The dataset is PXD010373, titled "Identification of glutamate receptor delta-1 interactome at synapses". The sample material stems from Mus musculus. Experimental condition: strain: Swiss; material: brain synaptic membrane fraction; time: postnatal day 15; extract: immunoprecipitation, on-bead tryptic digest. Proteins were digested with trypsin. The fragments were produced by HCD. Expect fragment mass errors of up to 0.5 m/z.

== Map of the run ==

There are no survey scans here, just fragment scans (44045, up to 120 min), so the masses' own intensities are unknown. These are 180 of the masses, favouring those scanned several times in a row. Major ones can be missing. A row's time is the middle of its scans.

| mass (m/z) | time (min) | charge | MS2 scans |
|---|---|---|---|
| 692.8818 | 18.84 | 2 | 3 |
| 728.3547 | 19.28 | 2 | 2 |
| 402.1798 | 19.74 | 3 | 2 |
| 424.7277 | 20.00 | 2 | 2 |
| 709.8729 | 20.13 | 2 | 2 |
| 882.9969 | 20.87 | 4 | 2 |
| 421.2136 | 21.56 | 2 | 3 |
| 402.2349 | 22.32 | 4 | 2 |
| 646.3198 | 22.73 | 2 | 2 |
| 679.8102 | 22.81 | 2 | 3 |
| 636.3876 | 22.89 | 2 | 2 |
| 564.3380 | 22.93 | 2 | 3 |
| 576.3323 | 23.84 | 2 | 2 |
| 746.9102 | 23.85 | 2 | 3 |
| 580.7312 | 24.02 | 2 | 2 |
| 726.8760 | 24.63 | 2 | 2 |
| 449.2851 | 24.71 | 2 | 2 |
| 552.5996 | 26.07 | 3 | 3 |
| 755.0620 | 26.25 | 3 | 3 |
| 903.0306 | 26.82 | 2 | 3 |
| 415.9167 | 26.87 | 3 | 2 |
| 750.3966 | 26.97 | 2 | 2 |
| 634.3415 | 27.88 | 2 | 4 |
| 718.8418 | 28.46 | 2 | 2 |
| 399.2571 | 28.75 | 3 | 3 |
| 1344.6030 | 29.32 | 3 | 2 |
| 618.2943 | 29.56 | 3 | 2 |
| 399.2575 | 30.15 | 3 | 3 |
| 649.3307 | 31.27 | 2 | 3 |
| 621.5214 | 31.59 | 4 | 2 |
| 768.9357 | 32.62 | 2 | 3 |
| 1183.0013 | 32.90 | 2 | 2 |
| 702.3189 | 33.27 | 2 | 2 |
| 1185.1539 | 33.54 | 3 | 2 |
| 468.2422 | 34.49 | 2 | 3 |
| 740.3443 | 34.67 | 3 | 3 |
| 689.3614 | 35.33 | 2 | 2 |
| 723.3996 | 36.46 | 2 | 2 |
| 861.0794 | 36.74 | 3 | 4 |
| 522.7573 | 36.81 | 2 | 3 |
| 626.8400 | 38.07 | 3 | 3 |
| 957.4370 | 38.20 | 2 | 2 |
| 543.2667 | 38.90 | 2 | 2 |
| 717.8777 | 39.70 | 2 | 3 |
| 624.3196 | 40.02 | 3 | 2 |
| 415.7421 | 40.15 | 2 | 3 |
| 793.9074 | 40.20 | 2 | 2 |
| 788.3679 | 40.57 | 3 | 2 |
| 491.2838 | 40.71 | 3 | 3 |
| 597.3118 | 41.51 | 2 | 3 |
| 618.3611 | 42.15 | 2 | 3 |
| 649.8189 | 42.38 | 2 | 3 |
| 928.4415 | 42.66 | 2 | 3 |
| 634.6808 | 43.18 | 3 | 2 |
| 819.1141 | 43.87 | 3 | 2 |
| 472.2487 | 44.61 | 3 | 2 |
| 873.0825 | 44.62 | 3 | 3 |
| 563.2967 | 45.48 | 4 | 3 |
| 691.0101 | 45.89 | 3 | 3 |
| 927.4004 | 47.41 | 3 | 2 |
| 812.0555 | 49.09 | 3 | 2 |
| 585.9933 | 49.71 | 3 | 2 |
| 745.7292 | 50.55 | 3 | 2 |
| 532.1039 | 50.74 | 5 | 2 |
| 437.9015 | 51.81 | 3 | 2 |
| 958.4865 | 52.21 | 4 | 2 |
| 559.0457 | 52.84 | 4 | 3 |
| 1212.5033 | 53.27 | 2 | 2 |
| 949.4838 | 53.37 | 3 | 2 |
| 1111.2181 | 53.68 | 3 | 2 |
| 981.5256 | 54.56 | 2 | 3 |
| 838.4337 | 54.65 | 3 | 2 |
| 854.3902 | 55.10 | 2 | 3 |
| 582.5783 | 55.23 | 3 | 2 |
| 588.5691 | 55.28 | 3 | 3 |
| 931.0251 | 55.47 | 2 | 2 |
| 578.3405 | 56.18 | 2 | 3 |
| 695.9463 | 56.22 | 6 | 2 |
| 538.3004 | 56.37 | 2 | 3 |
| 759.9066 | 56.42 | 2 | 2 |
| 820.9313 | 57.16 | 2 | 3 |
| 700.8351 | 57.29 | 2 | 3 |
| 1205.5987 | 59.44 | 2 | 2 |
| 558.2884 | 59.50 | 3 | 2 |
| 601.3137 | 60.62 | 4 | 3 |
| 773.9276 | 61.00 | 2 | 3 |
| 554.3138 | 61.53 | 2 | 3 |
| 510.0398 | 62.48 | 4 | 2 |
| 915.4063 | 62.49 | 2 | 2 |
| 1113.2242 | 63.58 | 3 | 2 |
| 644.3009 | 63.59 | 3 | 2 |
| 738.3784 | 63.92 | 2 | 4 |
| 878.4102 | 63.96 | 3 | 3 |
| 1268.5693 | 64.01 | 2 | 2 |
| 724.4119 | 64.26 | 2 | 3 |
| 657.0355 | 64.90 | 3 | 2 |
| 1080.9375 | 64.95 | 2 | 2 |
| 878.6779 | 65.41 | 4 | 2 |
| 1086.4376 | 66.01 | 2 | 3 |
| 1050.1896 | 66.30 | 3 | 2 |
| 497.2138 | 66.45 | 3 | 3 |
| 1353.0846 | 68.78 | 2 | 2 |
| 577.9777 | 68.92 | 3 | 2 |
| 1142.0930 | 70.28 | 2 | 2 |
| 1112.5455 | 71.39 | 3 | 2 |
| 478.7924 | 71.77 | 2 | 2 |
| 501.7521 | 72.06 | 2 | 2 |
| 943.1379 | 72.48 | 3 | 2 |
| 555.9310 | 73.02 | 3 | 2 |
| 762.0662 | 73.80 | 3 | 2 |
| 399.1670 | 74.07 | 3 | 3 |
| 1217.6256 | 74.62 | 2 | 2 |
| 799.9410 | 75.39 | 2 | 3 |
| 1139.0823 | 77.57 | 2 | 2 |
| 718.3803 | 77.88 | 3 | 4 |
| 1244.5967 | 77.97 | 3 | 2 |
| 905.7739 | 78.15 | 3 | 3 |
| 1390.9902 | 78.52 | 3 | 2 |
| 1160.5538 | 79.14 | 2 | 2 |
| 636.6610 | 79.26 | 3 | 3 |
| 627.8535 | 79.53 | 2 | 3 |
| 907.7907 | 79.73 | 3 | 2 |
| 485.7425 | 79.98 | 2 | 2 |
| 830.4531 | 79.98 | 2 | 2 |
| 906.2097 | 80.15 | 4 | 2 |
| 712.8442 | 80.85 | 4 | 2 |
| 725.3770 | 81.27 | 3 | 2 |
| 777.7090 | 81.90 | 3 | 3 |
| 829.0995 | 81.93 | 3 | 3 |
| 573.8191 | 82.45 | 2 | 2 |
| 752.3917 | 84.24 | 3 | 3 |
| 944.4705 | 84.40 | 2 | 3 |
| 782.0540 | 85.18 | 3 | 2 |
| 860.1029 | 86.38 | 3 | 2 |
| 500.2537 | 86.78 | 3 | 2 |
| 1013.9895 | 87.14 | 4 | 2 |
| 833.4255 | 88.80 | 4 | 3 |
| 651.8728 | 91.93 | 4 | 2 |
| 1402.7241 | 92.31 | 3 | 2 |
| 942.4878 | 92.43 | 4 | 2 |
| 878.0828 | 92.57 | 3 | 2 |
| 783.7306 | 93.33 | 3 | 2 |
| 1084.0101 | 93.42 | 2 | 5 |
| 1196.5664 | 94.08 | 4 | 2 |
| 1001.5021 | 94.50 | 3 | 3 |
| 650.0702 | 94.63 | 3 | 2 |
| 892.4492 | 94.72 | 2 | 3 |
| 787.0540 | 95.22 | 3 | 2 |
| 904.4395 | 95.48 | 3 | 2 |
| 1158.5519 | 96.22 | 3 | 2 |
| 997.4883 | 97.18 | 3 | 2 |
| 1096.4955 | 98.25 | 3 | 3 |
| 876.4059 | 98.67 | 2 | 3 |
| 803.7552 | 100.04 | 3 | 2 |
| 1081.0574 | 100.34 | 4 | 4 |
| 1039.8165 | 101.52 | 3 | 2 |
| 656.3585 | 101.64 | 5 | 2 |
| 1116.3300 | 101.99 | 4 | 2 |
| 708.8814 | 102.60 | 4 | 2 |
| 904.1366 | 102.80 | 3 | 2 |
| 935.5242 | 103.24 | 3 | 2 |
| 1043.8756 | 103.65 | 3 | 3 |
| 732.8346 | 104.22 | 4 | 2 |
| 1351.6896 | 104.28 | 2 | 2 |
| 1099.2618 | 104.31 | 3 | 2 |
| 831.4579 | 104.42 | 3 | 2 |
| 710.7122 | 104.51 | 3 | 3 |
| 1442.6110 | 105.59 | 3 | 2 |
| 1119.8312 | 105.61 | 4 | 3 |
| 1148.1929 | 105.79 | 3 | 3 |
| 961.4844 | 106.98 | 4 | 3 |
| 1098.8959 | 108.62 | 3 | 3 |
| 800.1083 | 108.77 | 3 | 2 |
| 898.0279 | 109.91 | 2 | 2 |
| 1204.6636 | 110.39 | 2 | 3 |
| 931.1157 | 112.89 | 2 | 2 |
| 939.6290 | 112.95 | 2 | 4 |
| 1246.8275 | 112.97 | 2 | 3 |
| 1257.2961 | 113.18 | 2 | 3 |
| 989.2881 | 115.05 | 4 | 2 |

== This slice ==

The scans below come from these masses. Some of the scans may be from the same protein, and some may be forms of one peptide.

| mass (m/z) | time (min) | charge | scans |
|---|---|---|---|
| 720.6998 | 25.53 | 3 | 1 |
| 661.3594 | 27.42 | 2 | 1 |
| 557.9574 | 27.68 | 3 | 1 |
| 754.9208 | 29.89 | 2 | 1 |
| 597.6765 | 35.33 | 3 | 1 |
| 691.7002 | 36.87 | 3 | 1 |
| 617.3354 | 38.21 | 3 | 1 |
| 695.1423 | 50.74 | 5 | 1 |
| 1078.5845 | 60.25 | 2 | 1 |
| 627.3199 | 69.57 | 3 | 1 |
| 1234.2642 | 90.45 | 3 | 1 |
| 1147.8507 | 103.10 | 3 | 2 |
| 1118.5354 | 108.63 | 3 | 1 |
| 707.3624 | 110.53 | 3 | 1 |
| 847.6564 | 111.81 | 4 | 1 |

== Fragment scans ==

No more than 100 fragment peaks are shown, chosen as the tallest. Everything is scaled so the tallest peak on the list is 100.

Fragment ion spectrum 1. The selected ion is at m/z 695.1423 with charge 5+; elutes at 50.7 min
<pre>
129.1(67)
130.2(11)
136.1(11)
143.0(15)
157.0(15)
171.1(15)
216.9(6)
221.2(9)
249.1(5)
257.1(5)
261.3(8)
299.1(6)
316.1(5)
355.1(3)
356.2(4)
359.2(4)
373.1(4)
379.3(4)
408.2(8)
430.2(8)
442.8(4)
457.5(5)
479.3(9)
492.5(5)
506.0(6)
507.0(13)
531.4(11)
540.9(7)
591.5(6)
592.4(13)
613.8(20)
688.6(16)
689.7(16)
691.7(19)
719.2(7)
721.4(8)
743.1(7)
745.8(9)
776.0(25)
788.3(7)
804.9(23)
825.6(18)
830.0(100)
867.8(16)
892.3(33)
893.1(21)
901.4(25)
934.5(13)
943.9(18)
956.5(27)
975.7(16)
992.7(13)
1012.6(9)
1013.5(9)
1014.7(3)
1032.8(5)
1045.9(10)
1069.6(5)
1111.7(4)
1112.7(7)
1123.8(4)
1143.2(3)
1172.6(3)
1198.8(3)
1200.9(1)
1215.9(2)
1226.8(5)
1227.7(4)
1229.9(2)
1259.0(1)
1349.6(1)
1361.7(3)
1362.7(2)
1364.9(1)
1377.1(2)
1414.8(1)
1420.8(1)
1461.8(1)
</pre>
Call: GVTDLDAVGKDGGSHIDSTVSPHPQEPMLTASPR
Est. probability: 0.99
Source protein: Carboxyl-terminal PDZ ligand of neuronal nitric oxide synthase protein (Nos1ap, Q9D3A8)
Annotation: 359.2 (y3+) | 430.2 (y4+) | 531.4 (y5+) | 1226.8 (y11+) | 613.8 (y11++) | 975.7 (y18++) | 688.6 (y19+++) | 901.4 (y26+++) | 934.5 (y27+++) | 373.1 (b4+) | 956.5 (b10+) | 1123.8 (b23++) | 867.8 (b26+++) | 1112.7 (y10-NH3+) | 355.1 (b4-H2O+) | 1045.9 (b22-H2O++) | 129.1 (a2+) | 157.0 (b2+ or y1-H2O+) | 691.7 (precursor-H2O^5) | 1227.7 (y11+ 13C)

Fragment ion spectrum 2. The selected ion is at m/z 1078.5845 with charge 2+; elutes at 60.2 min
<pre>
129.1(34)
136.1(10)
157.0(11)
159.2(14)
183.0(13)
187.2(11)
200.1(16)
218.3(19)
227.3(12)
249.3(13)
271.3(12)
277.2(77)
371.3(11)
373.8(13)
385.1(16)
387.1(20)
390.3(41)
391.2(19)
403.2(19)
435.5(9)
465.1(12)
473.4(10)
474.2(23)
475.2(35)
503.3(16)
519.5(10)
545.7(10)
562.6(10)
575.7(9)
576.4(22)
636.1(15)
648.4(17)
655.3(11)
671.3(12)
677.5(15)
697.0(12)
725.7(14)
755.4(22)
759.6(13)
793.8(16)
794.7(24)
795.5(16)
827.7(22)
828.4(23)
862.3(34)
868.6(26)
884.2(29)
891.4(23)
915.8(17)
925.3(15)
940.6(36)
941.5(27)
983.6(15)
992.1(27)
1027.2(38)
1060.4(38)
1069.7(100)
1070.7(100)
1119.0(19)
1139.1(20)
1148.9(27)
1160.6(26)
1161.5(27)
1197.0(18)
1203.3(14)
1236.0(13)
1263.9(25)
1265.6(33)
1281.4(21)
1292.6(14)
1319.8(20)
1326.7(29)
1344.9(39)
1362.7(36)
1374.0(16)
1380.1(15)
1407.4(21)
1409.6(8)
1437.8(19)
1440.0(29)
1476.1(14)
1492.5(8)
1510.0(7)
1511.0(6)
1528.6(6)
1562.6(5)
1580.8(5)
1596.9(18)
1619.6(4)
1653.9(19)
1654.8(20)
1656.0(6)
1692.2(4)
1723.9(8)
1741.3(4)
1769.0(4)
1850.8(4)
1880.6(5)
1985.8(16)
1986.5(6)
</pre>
Call: IYIIGSFVDKNTQTGTSLAK
Est. probability: 0.99
Source protein: tRNA methyltransferase 10 homolog C (Trmt10c, Q3UFY8)
Annotation: 218.3 (y2+) | 519.5 (y5+) | 576.4 (y6+) | 677.5 (y7+) | 1148.9 (y11+) | 1263.9 (y12+) | 1362.7 (y13+) | 1510.0 (y14+) | 1596.9 (y15+) | 1653.9 (y16+) | 827.7 (y16++) | 884.2 (y17++) | 940.6 (y18++) | 277.2 (b2+) | 390.3 (b3+) | 503.3 (b4+) | 794.7 (b7+) | 1580.8 (b14+) | 129.1 (y1-H2O+) | 249.3 (a2+) | 1069.7 (precursor-H2O++) | 136.1 (Y immonium) | 1511.0 (y14+ 13C) | 1654.8 (y16+ 13C)

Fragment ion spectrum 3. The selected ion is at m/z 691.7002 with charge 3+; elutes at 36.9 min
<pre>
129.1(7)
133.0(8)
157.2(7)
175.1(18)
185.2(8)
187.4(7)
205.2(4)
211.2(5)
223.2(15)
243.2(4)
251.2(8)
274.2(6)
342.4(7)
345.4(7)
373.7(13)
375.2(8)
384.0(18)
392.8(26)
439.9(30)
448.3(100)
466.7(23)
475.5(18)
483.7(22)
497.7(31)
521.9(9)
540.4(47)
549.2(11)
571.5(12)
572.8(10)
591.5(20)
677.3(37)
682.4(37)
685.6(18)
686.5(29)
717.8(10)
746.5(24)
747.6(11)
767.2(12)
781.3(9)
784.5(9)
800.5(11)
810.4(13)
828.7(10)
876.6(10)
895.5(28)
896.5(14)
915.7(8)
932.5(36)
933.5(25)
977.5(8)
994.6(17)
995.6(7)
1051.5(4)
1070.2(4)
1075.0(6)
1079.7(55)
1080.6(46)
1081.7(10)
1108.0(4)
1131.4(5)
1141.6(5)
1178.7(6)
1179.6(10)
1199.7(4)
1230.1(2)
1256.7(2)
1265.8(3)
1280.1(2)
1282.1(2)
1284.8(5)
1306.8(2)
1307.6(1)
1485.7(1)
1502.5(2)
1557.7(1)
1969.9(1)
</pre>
Call: QGRPTINQVFGEGTDAVKR
Est. probability: 0.99
Source protein: Rho guanine nucleotide exchange factor TIAM1 (Tiam1, Q60610)
Annotation: 175.1 (y1+) | 345.4 (y6++) | 746.5 (y7+) | 373.7 (y7++) | 932.5 (y9+) | 466.7 (y9++) | 1079.7 (y10+) | 1178.7 (y11+) | 1306.8 (y12+) | 342.4 (b3+) | 895.5 (b8+) | 448.3 (b8++) | 994.6 (b9+) | 497.7 (b9++) | 1141.6 (b10+) | 571.5 (b10++) | 157.2 (y1-H2O+) | 540.4 (b5+ or y10++) | 747.6 (y7+ 13C) | 896.5 (b8+ 13C) | 933.5 (y9+ 13C) | 995.6 (b9+ 13C) | 1080.6 (y10+ 13C) | 1307.6 (y12+ 13C)

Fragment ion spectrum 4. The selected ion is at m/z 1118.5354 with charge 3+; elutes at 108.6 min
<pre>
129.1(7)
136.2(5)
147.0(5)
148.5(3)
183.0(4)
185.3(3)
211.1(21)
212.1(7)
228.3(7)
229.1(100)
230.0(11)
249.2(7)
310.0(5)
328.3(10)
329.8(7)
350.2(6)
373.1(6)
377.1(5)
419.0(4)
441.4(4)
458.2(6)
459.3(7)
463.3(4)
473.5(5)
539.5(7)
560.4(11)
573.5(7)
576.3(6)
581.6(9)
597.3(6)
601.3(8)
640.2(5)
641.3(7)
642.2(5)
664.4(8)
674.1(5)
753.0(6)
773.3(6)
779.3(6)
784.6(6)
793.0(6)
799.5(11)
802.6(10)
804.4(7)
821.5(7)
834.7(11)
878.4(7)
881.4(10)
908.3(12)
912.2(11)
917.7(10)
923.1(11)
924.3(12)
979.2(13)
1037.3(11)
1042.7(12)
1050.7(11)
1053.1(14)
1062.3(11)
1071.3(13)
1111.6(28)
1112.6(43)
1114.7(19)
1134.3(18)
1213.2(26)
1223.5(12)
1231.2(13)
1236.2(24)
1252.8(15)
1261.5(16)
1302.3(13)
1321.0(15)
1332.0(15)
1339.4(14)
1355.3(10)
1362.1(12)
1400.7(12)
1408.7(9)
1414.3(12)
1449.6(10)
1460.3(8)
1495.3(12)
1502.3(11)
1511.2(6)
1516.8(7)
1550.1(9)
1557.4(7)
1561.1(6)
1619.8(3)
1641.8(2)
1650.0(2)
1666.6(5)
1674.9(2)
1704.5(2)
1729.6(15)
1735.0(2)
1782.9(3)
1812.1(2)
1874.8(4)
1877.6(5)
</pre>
Call: TLELNQHSRFIIGSVSEDNSEDEIS(+79.97)NLVK
Est. probability: 0.50
Close rivals: TLELNQHSRFIIGSVSEDNS(+79.97)EDEISNLVK - 0.30; TLELNQHSRFIIGSVS(+79.97)EDNSEDEISNLVK - 0.05
Source protein: Acetyl-CoA carboxylase 1 (Acaca, Q5SWU9)
Annotation (best match): 147.0 (y1+) | 473.5 (y4+) | 640.2 (y5+) | 377.1 (y6++) | 664.4 (y11++) | 923.1 (y16++) | 419.0 (b7++) | 1782.9 (b16+) | 1071.3 (b19++) | 1114.7 (b20++) | 129.1 (y1-H2O+) | 328.3 (y6-H3PO4++) | 784.6 (y7-H3PO4+) | 229.1 (y2-NH3+ or b4++) | 1449.6 (y25++ or b26-H3PO4++) | 1112.6 (precursor-H2O+++)

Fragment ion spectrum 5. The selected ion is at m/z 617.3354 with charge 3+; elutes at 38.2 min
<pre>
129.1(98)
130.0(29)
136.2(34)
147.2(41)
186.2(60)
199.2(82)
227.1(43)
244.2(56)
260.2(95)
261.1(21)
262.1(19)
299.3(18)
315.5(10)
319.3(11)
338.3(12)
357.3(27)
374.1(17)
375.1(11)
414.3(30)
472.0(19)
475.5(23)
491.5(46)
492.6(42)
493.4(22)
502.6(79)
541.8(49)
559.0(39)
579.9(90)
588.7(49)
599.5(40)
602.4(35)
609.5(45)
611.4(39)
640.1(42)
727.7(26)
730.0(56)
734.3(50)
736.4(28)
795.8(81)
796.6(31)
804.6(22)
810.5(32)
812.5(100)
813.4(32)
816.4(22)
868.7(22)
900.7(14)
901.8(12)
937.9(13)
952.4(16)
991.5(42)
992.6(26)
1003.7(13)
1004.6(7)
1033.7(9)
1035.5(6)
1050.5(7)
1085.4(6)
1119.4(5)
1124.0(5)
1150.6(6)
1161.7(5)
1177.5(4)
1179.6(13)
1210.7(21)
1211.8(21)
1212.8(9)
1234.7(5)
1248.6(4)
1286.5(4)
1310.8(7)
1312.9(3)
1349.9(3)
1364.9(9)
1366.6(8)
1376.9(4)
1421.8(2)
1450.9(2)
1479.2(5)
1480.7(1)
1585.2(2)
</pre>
Call: LLGKEVPEHITEEDLK
Est. probability: 0.99
Source protein: tRNA methyltransferase 10 homolog C (Trmt10c, Q3UFY8)
Annotation: 147.2 (y1+) | 260.2 (y2+) | 734.3 (y6+) | 1210.7 (y10+) | 812.5 (y14++) | 579.9 (y15+++) | 227.1 (b2+) | 1003.7 (b9+) | 502.6 (b9++) | 559.0 (b10++) | 609.5 (b11++) | 795.8 (b14++) | 129.1 (y1-H2O+) | 357.3 (y3-H2O+) | 199.2 (a2+) | 611.4 (precursor-H2O+++) | 1004.6 (b9+ 13C)

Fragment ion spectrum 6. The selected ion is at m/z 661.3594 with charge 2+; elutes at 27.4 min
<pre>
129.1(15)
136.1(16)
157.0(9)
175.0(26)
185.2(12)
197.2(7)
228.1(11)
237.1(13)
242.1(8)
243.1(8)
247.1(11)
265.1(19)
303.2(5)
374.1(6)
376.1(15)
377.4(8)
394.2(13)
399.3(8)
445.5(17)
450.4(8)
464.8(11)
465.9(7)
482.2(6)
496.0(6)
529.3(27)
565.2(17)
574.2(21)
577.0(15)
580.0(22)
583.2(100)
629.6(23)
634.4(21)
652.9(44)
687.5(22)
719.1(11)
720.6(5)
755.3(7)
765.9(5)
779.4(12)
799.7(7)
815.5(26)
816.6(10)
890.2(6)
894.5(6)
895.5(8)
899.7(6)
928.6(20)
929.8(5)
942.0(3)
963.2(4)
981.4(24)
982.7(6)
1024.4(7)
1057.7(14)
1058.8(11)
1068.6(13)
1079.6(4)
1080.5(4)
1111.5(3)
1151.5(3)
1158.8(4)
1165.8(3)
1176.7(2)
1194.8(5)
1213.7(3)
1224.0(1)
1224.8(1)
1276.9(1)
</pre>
Call: YTELQLEAAKR
Est. probability: 0.99
Source protein: RNA-binding protein 26 (Rbm26, Q6NZN0)
Annotation: 175.0 (y1+) | 303.2 (y2+) | 445.5 (y4+) | 574.2 (y5+) | 687.5 (y6+) | 815.5 (y7+) | 928.6 (y8+) | 464.8 (y8++) | 1057.7 (y9+) | 529.3 (y9++) | 1158.8 (y10+) | 580.0 (y10++) | 265.1 (b2+) | 394.2 (b3+) | 399.3 (y7-H2O++) | 247.1 (b2-H2O+) | 376.1 (b3-H2O+) | 237.1 (a2+) | 816.6 (y7+ 13C) | 1058.8 (y9+ 13C)

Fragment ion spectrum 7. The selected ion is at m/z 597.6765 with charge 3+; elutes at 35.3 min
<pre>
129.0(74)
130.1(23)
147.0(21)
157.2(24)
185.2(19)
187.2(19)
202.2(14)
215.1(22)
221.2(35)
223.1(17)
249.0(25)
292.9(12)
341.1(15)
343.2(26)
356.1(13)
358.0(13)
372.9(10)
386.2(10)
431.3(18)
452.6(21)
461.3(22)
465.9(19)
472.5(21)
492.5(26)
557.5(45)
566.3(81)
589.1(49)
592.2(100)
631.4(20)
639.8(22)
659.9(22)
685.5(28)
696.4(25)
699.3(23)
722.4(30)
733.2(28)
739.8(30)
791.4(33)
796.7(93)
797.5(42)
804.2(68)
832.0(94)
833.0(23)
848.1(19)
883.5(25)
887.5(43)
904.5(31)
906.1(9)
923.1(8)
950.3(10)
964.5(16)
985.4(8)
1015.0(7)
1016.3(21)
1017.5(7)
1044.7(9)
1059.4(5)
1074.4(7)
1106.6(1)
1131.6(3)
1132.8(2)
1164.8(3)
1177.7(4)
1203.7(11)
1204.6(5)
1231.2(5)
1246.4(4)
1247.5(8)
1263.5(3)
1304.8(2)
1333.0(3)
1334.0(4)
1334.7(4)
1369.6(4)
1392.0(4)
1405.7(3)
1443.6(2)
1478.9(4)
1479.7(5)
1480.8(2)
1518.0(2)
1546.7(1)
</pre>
Call: KAISSTEAVLNNRFIK
Est. probability: 0.99
Source protein: RNA-binding protein 26 (Rbm26, Q6NZN0)
Annotation: 147.0 (y1+) | 791.4 (y6+) | 904.5 (y7+) | 1074.4 (y9+) | 1203.7 (y10+) | 1304.8 (y11+) | 696.4 (y12++) | 1478.9 (y13+) | 739.8 (y13++) | 796.7 (y14++) | 832.0 (y15++) | 157.2 (b3++) | 887.5 (b9+) | 557.5 (b11++) | 129.0 (y1-H2O+) | 699.3 (b7-H2O+) | 1204.6 (y10+ 13C)

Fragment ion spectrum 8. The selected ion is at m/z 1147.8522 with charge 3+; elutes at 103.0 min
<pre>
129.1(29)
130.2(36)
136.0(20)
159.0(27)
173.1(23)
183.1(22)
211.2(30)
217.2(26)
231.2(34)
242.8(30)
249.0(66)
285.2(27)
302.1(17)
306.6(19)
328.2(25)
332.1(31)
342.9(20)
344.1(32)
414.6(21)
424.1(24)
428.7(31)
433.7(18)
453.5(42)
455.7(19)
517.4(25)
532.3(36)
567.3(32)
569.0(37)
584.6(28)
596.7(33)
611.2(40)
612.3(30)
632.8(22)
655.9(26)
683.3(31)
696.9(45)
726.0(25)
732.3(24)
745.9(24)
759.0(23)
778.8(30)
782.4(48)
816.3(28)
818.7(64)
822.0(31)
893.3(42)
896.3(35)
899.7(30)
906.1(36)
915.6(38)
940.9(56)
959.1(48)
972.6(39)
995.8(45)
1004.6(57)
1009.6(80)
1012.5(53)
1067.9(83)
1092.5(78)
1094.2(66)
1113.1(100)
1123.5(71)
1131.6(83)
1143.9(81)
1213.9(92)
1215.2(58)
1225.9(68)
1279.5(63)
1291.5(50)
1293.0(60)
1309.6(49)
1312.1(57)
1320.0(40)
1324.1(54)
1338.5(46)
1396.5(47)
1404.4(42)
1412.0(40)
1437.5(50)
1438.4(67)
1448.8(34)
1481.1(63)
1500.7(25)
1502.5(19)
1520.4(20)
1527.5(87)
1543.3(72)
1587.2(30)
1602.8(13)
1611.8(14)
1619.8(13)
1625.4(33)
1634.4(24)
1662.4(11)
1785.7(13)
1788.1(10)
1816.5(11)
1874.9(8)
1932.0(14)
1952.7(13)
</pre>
Call: EIIETDTSSSDSDGSESLPPSSQTPKYPESNR selected as M+1
Est. probability: 0.30
Source protein: AF4/FMR2 family member 4 (Aff4, Q9ESC8), if the peptide is right
Annotation: 302.1 (y5++) | 893.3 (y7+) | 745.9 (y13++) | 1788.1 (y16+) | 596.7 (y16+++) | 959.1 (y17++) | 726.0 (y20+++) | 1320.0 (y25++) | 1543.3 (y29++) | 1437.5 (b14+) | 1067.9 (b21++) | 1225.9 (b24++) | 1338.5 (b26++) | 328.2 (a3+) | 136.0 (Y immonium)

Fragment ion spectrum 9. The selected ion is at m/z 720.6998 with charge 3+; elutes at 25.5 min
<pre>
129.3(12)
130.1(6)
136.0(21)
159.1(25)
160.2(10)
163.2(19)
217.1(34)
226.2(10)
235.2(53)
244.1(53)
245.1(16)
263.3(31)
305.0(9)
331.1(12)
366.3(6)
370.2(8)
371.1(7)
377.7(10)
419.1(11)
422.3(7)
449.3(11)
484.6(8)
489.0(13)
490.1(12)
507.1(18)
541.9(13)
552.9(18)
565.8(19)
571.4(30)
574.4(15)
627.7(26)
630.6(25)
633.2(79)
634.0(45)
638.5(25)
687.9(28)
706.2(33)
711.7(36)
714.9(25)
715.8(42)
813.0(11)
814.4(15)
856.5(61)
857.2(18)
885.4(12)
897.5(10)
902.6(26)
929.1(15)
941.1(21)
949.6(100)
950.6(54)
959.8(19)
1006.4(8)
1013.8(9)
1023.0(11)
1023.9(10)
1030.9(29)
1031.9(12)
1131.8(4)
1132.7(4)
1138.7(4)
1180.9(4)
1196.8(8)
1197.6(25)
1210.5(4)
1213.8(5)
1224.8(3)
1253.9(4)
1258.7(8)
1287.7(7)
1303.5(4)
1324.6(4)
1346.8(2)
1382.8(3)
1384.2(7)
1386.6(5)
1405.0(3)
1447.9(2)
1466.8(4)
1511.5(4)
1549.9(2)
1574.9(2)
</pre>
Call: VYWHREGTTQQLQTTSPK
Est. probability: 0.99
Source protein: RNA-binding protein 26 (Rbm26, Q6NZN0)
Annotation: 244.1 (y2+) | 331.1 (y3+) | 217.1 (y4++) | 902.6 (y8+) | 1131.8 (y10+) | 1574.9 (y14+) | 856.5 (y15++) | 949.6 (y16++) | 687.9 (y17+++) | 263.3 (b2+) | 449.3 (b3+) | 377.7 (b9+++) | 1258.7 (b10+) | 1386.6 (b11+) | 814.4 (b13++) | 129.3 (y1-H2O+) | 226.2 (y2-H2O+) | 235.2 (a2+) | 1030.9 (y9+ or y17++) | 714.9 (precursor-H2O+++) | 136.0 (Y immonium) | 159.1 (W immonium)

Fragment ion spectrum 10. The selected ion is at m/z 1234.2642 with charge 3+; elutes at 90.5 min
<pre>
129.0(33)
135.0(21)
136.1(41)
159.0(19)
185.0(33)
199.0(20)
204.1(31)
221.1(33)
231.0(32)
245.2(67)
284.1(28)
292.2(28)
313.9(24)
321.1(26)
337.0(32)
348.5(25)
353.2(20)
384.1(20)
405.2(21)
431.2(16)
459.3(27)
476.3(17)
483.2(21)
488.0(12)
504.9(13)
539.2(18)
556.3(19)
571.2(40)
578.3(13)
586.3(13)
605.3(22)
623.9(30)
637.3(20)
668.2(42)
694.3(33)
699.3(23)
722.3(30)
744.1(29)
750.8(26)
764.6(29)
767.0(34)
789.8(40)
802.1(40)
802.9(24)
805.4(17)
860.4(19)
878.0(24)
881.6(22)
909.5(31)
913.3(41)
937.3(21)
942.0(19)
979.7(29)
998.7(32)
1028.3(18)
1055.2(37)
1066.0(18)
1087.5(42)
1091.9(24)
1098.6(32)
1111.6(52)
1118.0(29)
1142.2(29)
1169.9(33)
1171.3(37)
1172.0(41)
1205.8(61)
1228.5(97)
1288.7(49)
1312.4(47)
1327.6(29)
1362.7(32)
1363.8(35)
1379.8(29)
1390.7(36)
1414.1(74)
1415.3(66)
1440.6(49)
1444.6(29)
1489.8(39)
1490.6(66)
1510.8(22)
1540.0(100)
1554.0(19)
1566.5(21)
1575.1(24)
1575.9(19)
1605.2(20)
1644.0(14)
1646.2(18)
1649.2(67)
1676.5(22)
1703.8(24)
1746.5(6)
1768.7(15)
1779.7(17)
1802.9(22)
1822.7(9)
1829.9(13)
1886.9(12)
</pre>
Call: ALGYFAVVTGKGNSSESIEAIREYEEEFFQNSK selected as M+1
Est. probability: 0.15
Close rivals: ALGYFAVVTGKGN(+0.98)SSESIEAIREYEEEFFQNSK - 0.15
Source protein: Dynamin-like GTPase OPA1, mitochondrial (Opa1, P58281), if the peptide is right
Annotation (best match): 476.3 (y4+) | 1028.3 (y8+) | 1440.6 (y25++) | 1489.8 (y26++) | 1575.1 (y28++) | 185.0 (b2+) | 405.2 (b4+) | 722.3 (b7+) | 979.7 (b10+) | 129.0 (y1-H2O+) | 459.3 (y4-NH3+) | 1327.6 (b25-H2O++) | 605.3 (b6-H2O+ or y5-H2O+) | 136.1 (Y immonium)

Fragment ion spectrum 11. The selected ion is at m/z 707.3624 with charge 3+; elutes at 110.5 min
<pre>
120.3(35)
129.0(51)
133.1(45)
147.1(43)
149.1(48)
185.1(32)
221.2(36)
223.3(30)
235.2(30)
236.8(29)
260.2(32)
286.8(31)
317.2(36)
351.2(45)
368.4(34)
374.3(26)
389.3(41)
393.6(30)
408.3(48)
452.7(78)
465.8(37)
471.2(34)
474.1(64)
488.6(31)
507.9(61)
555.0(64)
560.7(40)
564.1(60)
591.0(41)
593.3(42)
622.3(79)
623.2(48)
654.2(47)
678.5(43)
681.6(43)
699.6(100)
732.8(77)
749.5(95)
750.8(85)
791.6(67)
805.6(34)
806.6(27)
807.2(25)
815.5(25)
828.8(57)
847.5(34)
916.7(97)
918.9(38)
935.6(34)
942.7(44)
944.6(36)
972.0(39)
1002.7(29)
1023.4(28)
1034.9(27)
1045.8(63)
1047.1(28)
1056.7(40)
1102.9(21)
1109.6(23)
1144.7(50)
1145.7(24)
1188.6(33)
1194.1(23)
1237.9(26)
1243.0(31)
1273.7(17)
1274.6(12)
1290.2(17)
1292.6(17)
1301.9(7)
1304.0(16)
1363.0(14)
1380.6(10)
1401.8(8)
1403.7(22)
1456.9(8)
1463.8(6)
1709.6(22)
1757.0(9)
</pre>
Call: DGKGLTFQEVENFFTFLK
Est. probability: 0.99
Source protein: Calcium uptake protein 1, mitochondrial (Micu1, Q8VCX5)
Annotation: 147.1 (y1+) | 260.2 (y2+) | 916.7 (y7+) | 1045.8 (y8+) | 1144.7 (y9+) | 1273.7 (y10+) | 1401.8 (y11+) | 471.2 (b5+) | 286.8 (b6++) | 847.5 (b8+) | 807.2 (b14++) | 389.3 (y3-H2O+) | 1301.9 (b12-NH3+) | 120.3 (F immonium) | 1145.7 (y9+ 13C) | 1274.6 (y10+ 13C)

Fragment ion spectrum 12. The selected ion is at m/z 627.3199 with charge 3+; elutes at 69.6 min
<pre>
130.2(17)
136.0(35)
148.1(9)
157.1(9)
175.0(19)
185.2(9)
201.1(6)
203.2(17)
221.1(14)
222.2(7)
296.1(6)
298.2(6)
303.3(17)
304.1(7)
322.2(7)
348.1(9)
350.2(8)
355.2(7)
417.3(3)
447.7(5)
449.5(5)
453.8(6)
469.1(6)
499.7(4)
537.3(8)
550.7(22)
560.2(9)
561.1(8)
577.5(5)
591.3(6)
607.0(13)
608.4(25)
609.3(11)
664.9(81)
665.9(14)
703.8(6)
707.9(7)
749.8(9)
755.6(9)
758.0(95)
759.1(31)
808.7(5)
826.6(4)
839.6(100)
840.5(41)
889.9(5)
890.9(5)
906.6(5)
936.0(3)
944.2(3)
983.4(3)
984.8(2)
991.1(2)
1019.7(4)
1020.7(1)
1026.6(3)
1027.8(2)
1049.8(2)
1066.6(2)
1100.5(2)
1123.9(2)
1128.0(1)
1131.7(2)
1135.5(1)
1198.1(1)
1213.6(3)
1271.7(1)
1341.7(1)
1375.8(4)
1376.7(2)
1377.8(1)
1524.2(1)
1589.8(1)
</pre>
Call: TTYWIDYILRHDGAR
Est. probability: 0.99
Source protein: 2-hydroxyacylsphingosine 1-beta-galactosyltransferase (Ugt8, Q64676)
Annotation: 175.0 (y1+) | 303.3 (y3+) | 550.7 (y9++) | 608.4 (y10++) | 664.9 (y11++) | 758.0 (y12++) | 839.6 (y13++) | 560.2 (y13+++) | 889.9 (y14++) | 203.2 (b2+) | 157.1 (y1-H2O+) | 537.3 (y5-H2O+) | 185.2 (b2-H2O+) | 348.1 (b3-H2O+) | 136.0 (Y immonium)

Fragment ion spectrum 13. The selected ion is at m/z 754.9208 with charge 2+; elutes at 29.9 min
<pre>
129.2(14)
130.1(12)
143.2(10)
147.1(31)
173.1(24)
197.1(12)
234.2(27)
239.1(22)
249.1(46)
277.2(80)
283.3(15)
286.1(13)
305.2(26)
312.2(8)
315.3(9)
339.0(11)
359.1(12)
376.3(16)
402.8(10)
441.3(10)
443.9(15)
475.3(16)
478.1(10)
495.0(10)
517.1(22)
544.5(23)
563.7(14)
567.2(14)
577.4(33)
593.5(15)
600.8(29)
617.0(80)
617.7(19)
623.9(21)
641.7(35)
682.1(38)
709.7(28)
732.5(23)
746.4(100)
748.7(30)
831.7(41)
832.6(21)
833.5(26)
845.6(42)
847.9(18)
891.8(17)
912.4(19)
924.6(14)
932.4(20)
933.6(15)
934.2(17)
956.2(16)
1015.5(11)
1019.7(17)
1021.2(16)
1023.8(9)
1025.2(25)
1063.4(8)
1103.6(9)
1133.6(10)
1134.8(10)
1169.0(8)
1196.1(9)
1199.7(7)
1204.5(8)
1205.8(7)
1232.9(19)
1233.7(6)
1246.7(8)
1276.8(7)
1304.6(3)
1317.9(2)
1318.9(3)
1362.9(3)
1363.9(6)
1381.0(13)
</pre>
Call: LYVNSVKETGLASK
Est. probability: 0.99
Source protein: Rho guanine nucleotide exchange factor TIAM1 (Tiam1, Q60610)
Annotation: 147.1 (y1+) | 234.2 (y2+) | 305.2 (y3+) | 475.3 (y5+) | 833.5 (y8+) | 1133.6 (y11+) | 617.0 (y12++) | 277.2 (b2+) | 376.3 (b3+) | 577.4 (b5+) | 402.8 (b7++) | 1362.9 (b13+) | 682.1 (b13++) | 129.2 (y1-H2O+) | 249.1 (a2+)

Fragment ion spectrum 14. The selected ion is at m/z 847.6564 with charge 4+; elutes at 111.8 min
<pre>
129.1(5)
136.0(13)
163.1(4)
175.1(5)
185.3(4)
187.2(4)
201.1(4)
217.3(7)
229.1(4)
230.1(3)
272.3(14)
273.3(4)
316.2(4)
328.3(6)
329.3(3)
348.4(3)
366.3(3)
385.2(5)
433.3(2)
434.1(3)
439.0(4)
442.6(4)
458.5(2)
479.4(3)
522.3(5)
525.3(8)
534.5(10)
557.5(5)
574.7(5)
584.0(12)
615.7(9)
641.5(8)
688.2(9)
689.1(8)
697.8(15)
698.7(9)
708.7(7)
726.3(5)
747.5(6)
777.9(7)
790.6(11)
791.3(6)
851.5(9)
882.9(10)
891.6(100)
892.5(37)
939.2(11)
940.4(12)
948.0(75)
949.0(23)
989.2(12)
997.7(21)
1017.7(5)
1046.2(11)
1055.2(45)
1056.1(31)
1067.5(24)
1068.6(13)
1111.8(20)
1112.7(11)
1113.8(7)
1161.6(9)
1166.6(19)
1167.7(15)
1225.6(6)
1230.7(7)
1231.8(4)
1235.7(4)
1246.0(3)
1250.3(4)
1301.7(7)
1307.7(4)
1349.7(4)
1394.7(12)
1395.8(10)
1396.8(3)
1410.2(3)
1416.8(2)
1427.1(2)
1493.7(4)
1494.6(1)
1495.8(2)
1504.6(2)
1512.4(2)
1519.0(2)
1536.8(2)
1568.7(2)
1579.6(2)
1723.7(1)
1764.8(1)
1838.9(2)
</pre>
Call: KSLIDMYSEVLDVLSDYDASYNTQDHLPR
Est. probability: 0.99
Source protein: Dynamin-like GTPase OPA1, mitochondrial (Opa1, P58281)
Annotation: 175.1 (y1+) | 272.3 (y2+) | 385.2 (y3+) | 522.3 (y4+) | 1230.7 (y10+) | 615.7 (y10++) | 1301.7 (y11+) | 1416.8 (y12+) | 790.6 (y13++) | 891.6 (y15++) | 948.0 (y16++) | 997.7 (y17++) | 1055.2 (y18++) | 1111.8 (y19++) | 1225.6 (y21++) | 557.5 (b5+) | 688.2 (b6+) | 851.5 (b7+) | 1067.5 (b9+) | 534.5 (b9++) | 1166.6 (b10+) | 584.0 (b10++) | 1394.7 (b12+) | 1493.7 (b13+) | 1046.2 (y18-H2O++) | 697.8 (b12++ or y18-H2O+++) | 136.0 (Y immonium) | 1068.6 (b9+ 13C) | 1167.7 (b10+ 13C) | 1231.8 (y10+ 13C) | 1395.8 (b12+ 13C) | 1494.6 (b13+ 13C)

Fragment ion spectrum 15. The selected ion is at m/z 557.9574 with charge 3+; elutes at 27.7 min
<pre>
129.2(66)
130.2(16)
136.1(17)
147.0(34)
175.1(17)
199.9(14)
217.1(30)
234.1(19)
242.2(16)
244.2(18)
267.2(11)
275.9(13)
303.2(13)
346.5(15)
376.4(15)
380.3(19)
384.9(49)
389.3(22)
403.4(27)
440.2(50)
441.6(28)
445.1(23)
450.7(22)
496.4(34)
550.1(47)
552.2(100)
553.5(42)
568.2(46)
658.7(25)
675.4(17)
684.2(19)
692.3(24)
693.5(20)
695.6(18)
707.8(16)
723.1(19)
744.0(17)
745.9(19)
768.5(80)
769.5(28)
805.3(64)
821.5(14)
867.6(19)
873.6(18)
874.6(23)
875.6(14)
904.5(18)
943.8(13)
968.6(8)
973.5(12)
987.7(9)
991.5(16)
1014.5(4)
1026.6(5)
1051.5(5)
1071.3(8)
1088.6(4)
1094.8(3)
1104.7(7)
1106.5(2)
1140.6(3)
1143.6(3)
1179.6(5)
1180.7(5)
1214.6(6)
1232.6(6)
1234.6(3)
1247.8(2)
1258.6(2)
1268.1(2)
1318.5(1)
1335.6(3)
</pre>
Call: QERDYLVSLQHQR
Est. probability: 0.99
Source protein: Traf2 and NCK-interacting protein kinase (Tnik, P83510)
Annotation: 175.1 (y1+) | 303.2 (y2+) | 440.2 (y3+) | 568.2 (y4+) | 768.5 (y6+) | 384.9 (y6++) | 867.6 (y7+) | 1143.6 (y9+) | 1258.6 (y10+) | 707.8 (y11++) | 692.3 (b5+) | 805.3 (b6+) | 403.4 (b6++) | 904.5 (b7+) | 991.5 (b8+) | 496.4 (b8++) | 1232.6 (b10+) | 1214.6 (b10-H2O+) | 552.2 (precursor-H2O+++) | 136.1 (Y immonium) | 769.5 (y6+ 13C)

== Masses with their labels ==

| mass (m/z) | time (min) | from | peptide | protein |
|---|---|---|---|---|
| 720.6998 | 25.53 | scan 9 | VYWHREGTTQQLQTTSPK | Rbm26 |
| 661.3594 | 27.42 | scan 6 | YTELQLEAAKR | Rbm26 |
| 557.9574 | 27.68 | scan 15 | QERDYLVSLQHQR | Tnik |
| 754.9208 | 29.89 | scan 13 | LYVNSVKETGLASK | Tiam1 |
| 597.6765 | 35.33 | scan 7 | KAISSTEAVLNNRFIK | Rbm26 |
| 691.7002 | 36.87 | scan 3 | QGRPTINQVFGEGTDAVKR | Tiam1 |
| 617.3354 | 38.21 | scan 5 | LLGKEVPEHITEEDLK | Trmt10c |
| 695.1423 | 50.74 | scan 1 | GVTDLDAVGKDGGSHIDSTVSPHPQEPMLTASPR | Nos1ap |
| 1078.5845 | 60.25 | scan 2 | IYIIGSFVDKNTQTGTSLAK | Trmt10c |
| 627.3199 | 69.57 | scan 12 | TTYWIDYILRHDGAR | Ugt8 |
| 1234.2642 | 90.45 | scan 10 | ALGYFAVVTGKGNSSESIEAIREYEEEFFQNSK selected as M+1 (only a guess) | Opa1, if the peptide is right |
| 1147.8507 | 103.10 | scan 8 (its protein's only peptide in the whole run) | EIIETDTSSSDSDGSESLPPSSQTPKYPESNR selected as M+1 (only a guess) | Aff4, if the peptide is right (rests on one peptide) |
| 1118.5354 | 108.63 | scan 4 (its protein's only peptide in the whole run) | TLELNQHSRFIIGSVSEDNSEDEIS(+79.97)NLVK (site uncertain) | Acaca (rests on one peptide) |
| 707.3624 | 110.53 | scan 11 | DGKGLTFQEVENFFTFLK | Micu1 |
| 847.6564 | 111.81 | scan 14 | KSLIDMYSEVLDVLSDYDASYNTQDHLPR | Opa1 |

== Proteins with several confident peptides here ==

- Scans 2 and 5: 2 peptides of tRNA methyltransferase 10 homolog C (Trmt10c, Q3UFY8). These scans cover residues 98-113 and 301-320 of its 414 residues.
- Scans 3 and 13: 2 peptides of Rho guanine nucleotide exchange factor TIAM1 (Tiam1, Q60610). These scans cover residues 707-725 and 873-886 of its 1591 residues.
- Scans 6, 7 and 9: 3 peptides of RNA-binding protein 26 (Rbm26, Q6NZN0). These scans cover residues 590-623 and 843-853 of its 1012 residues.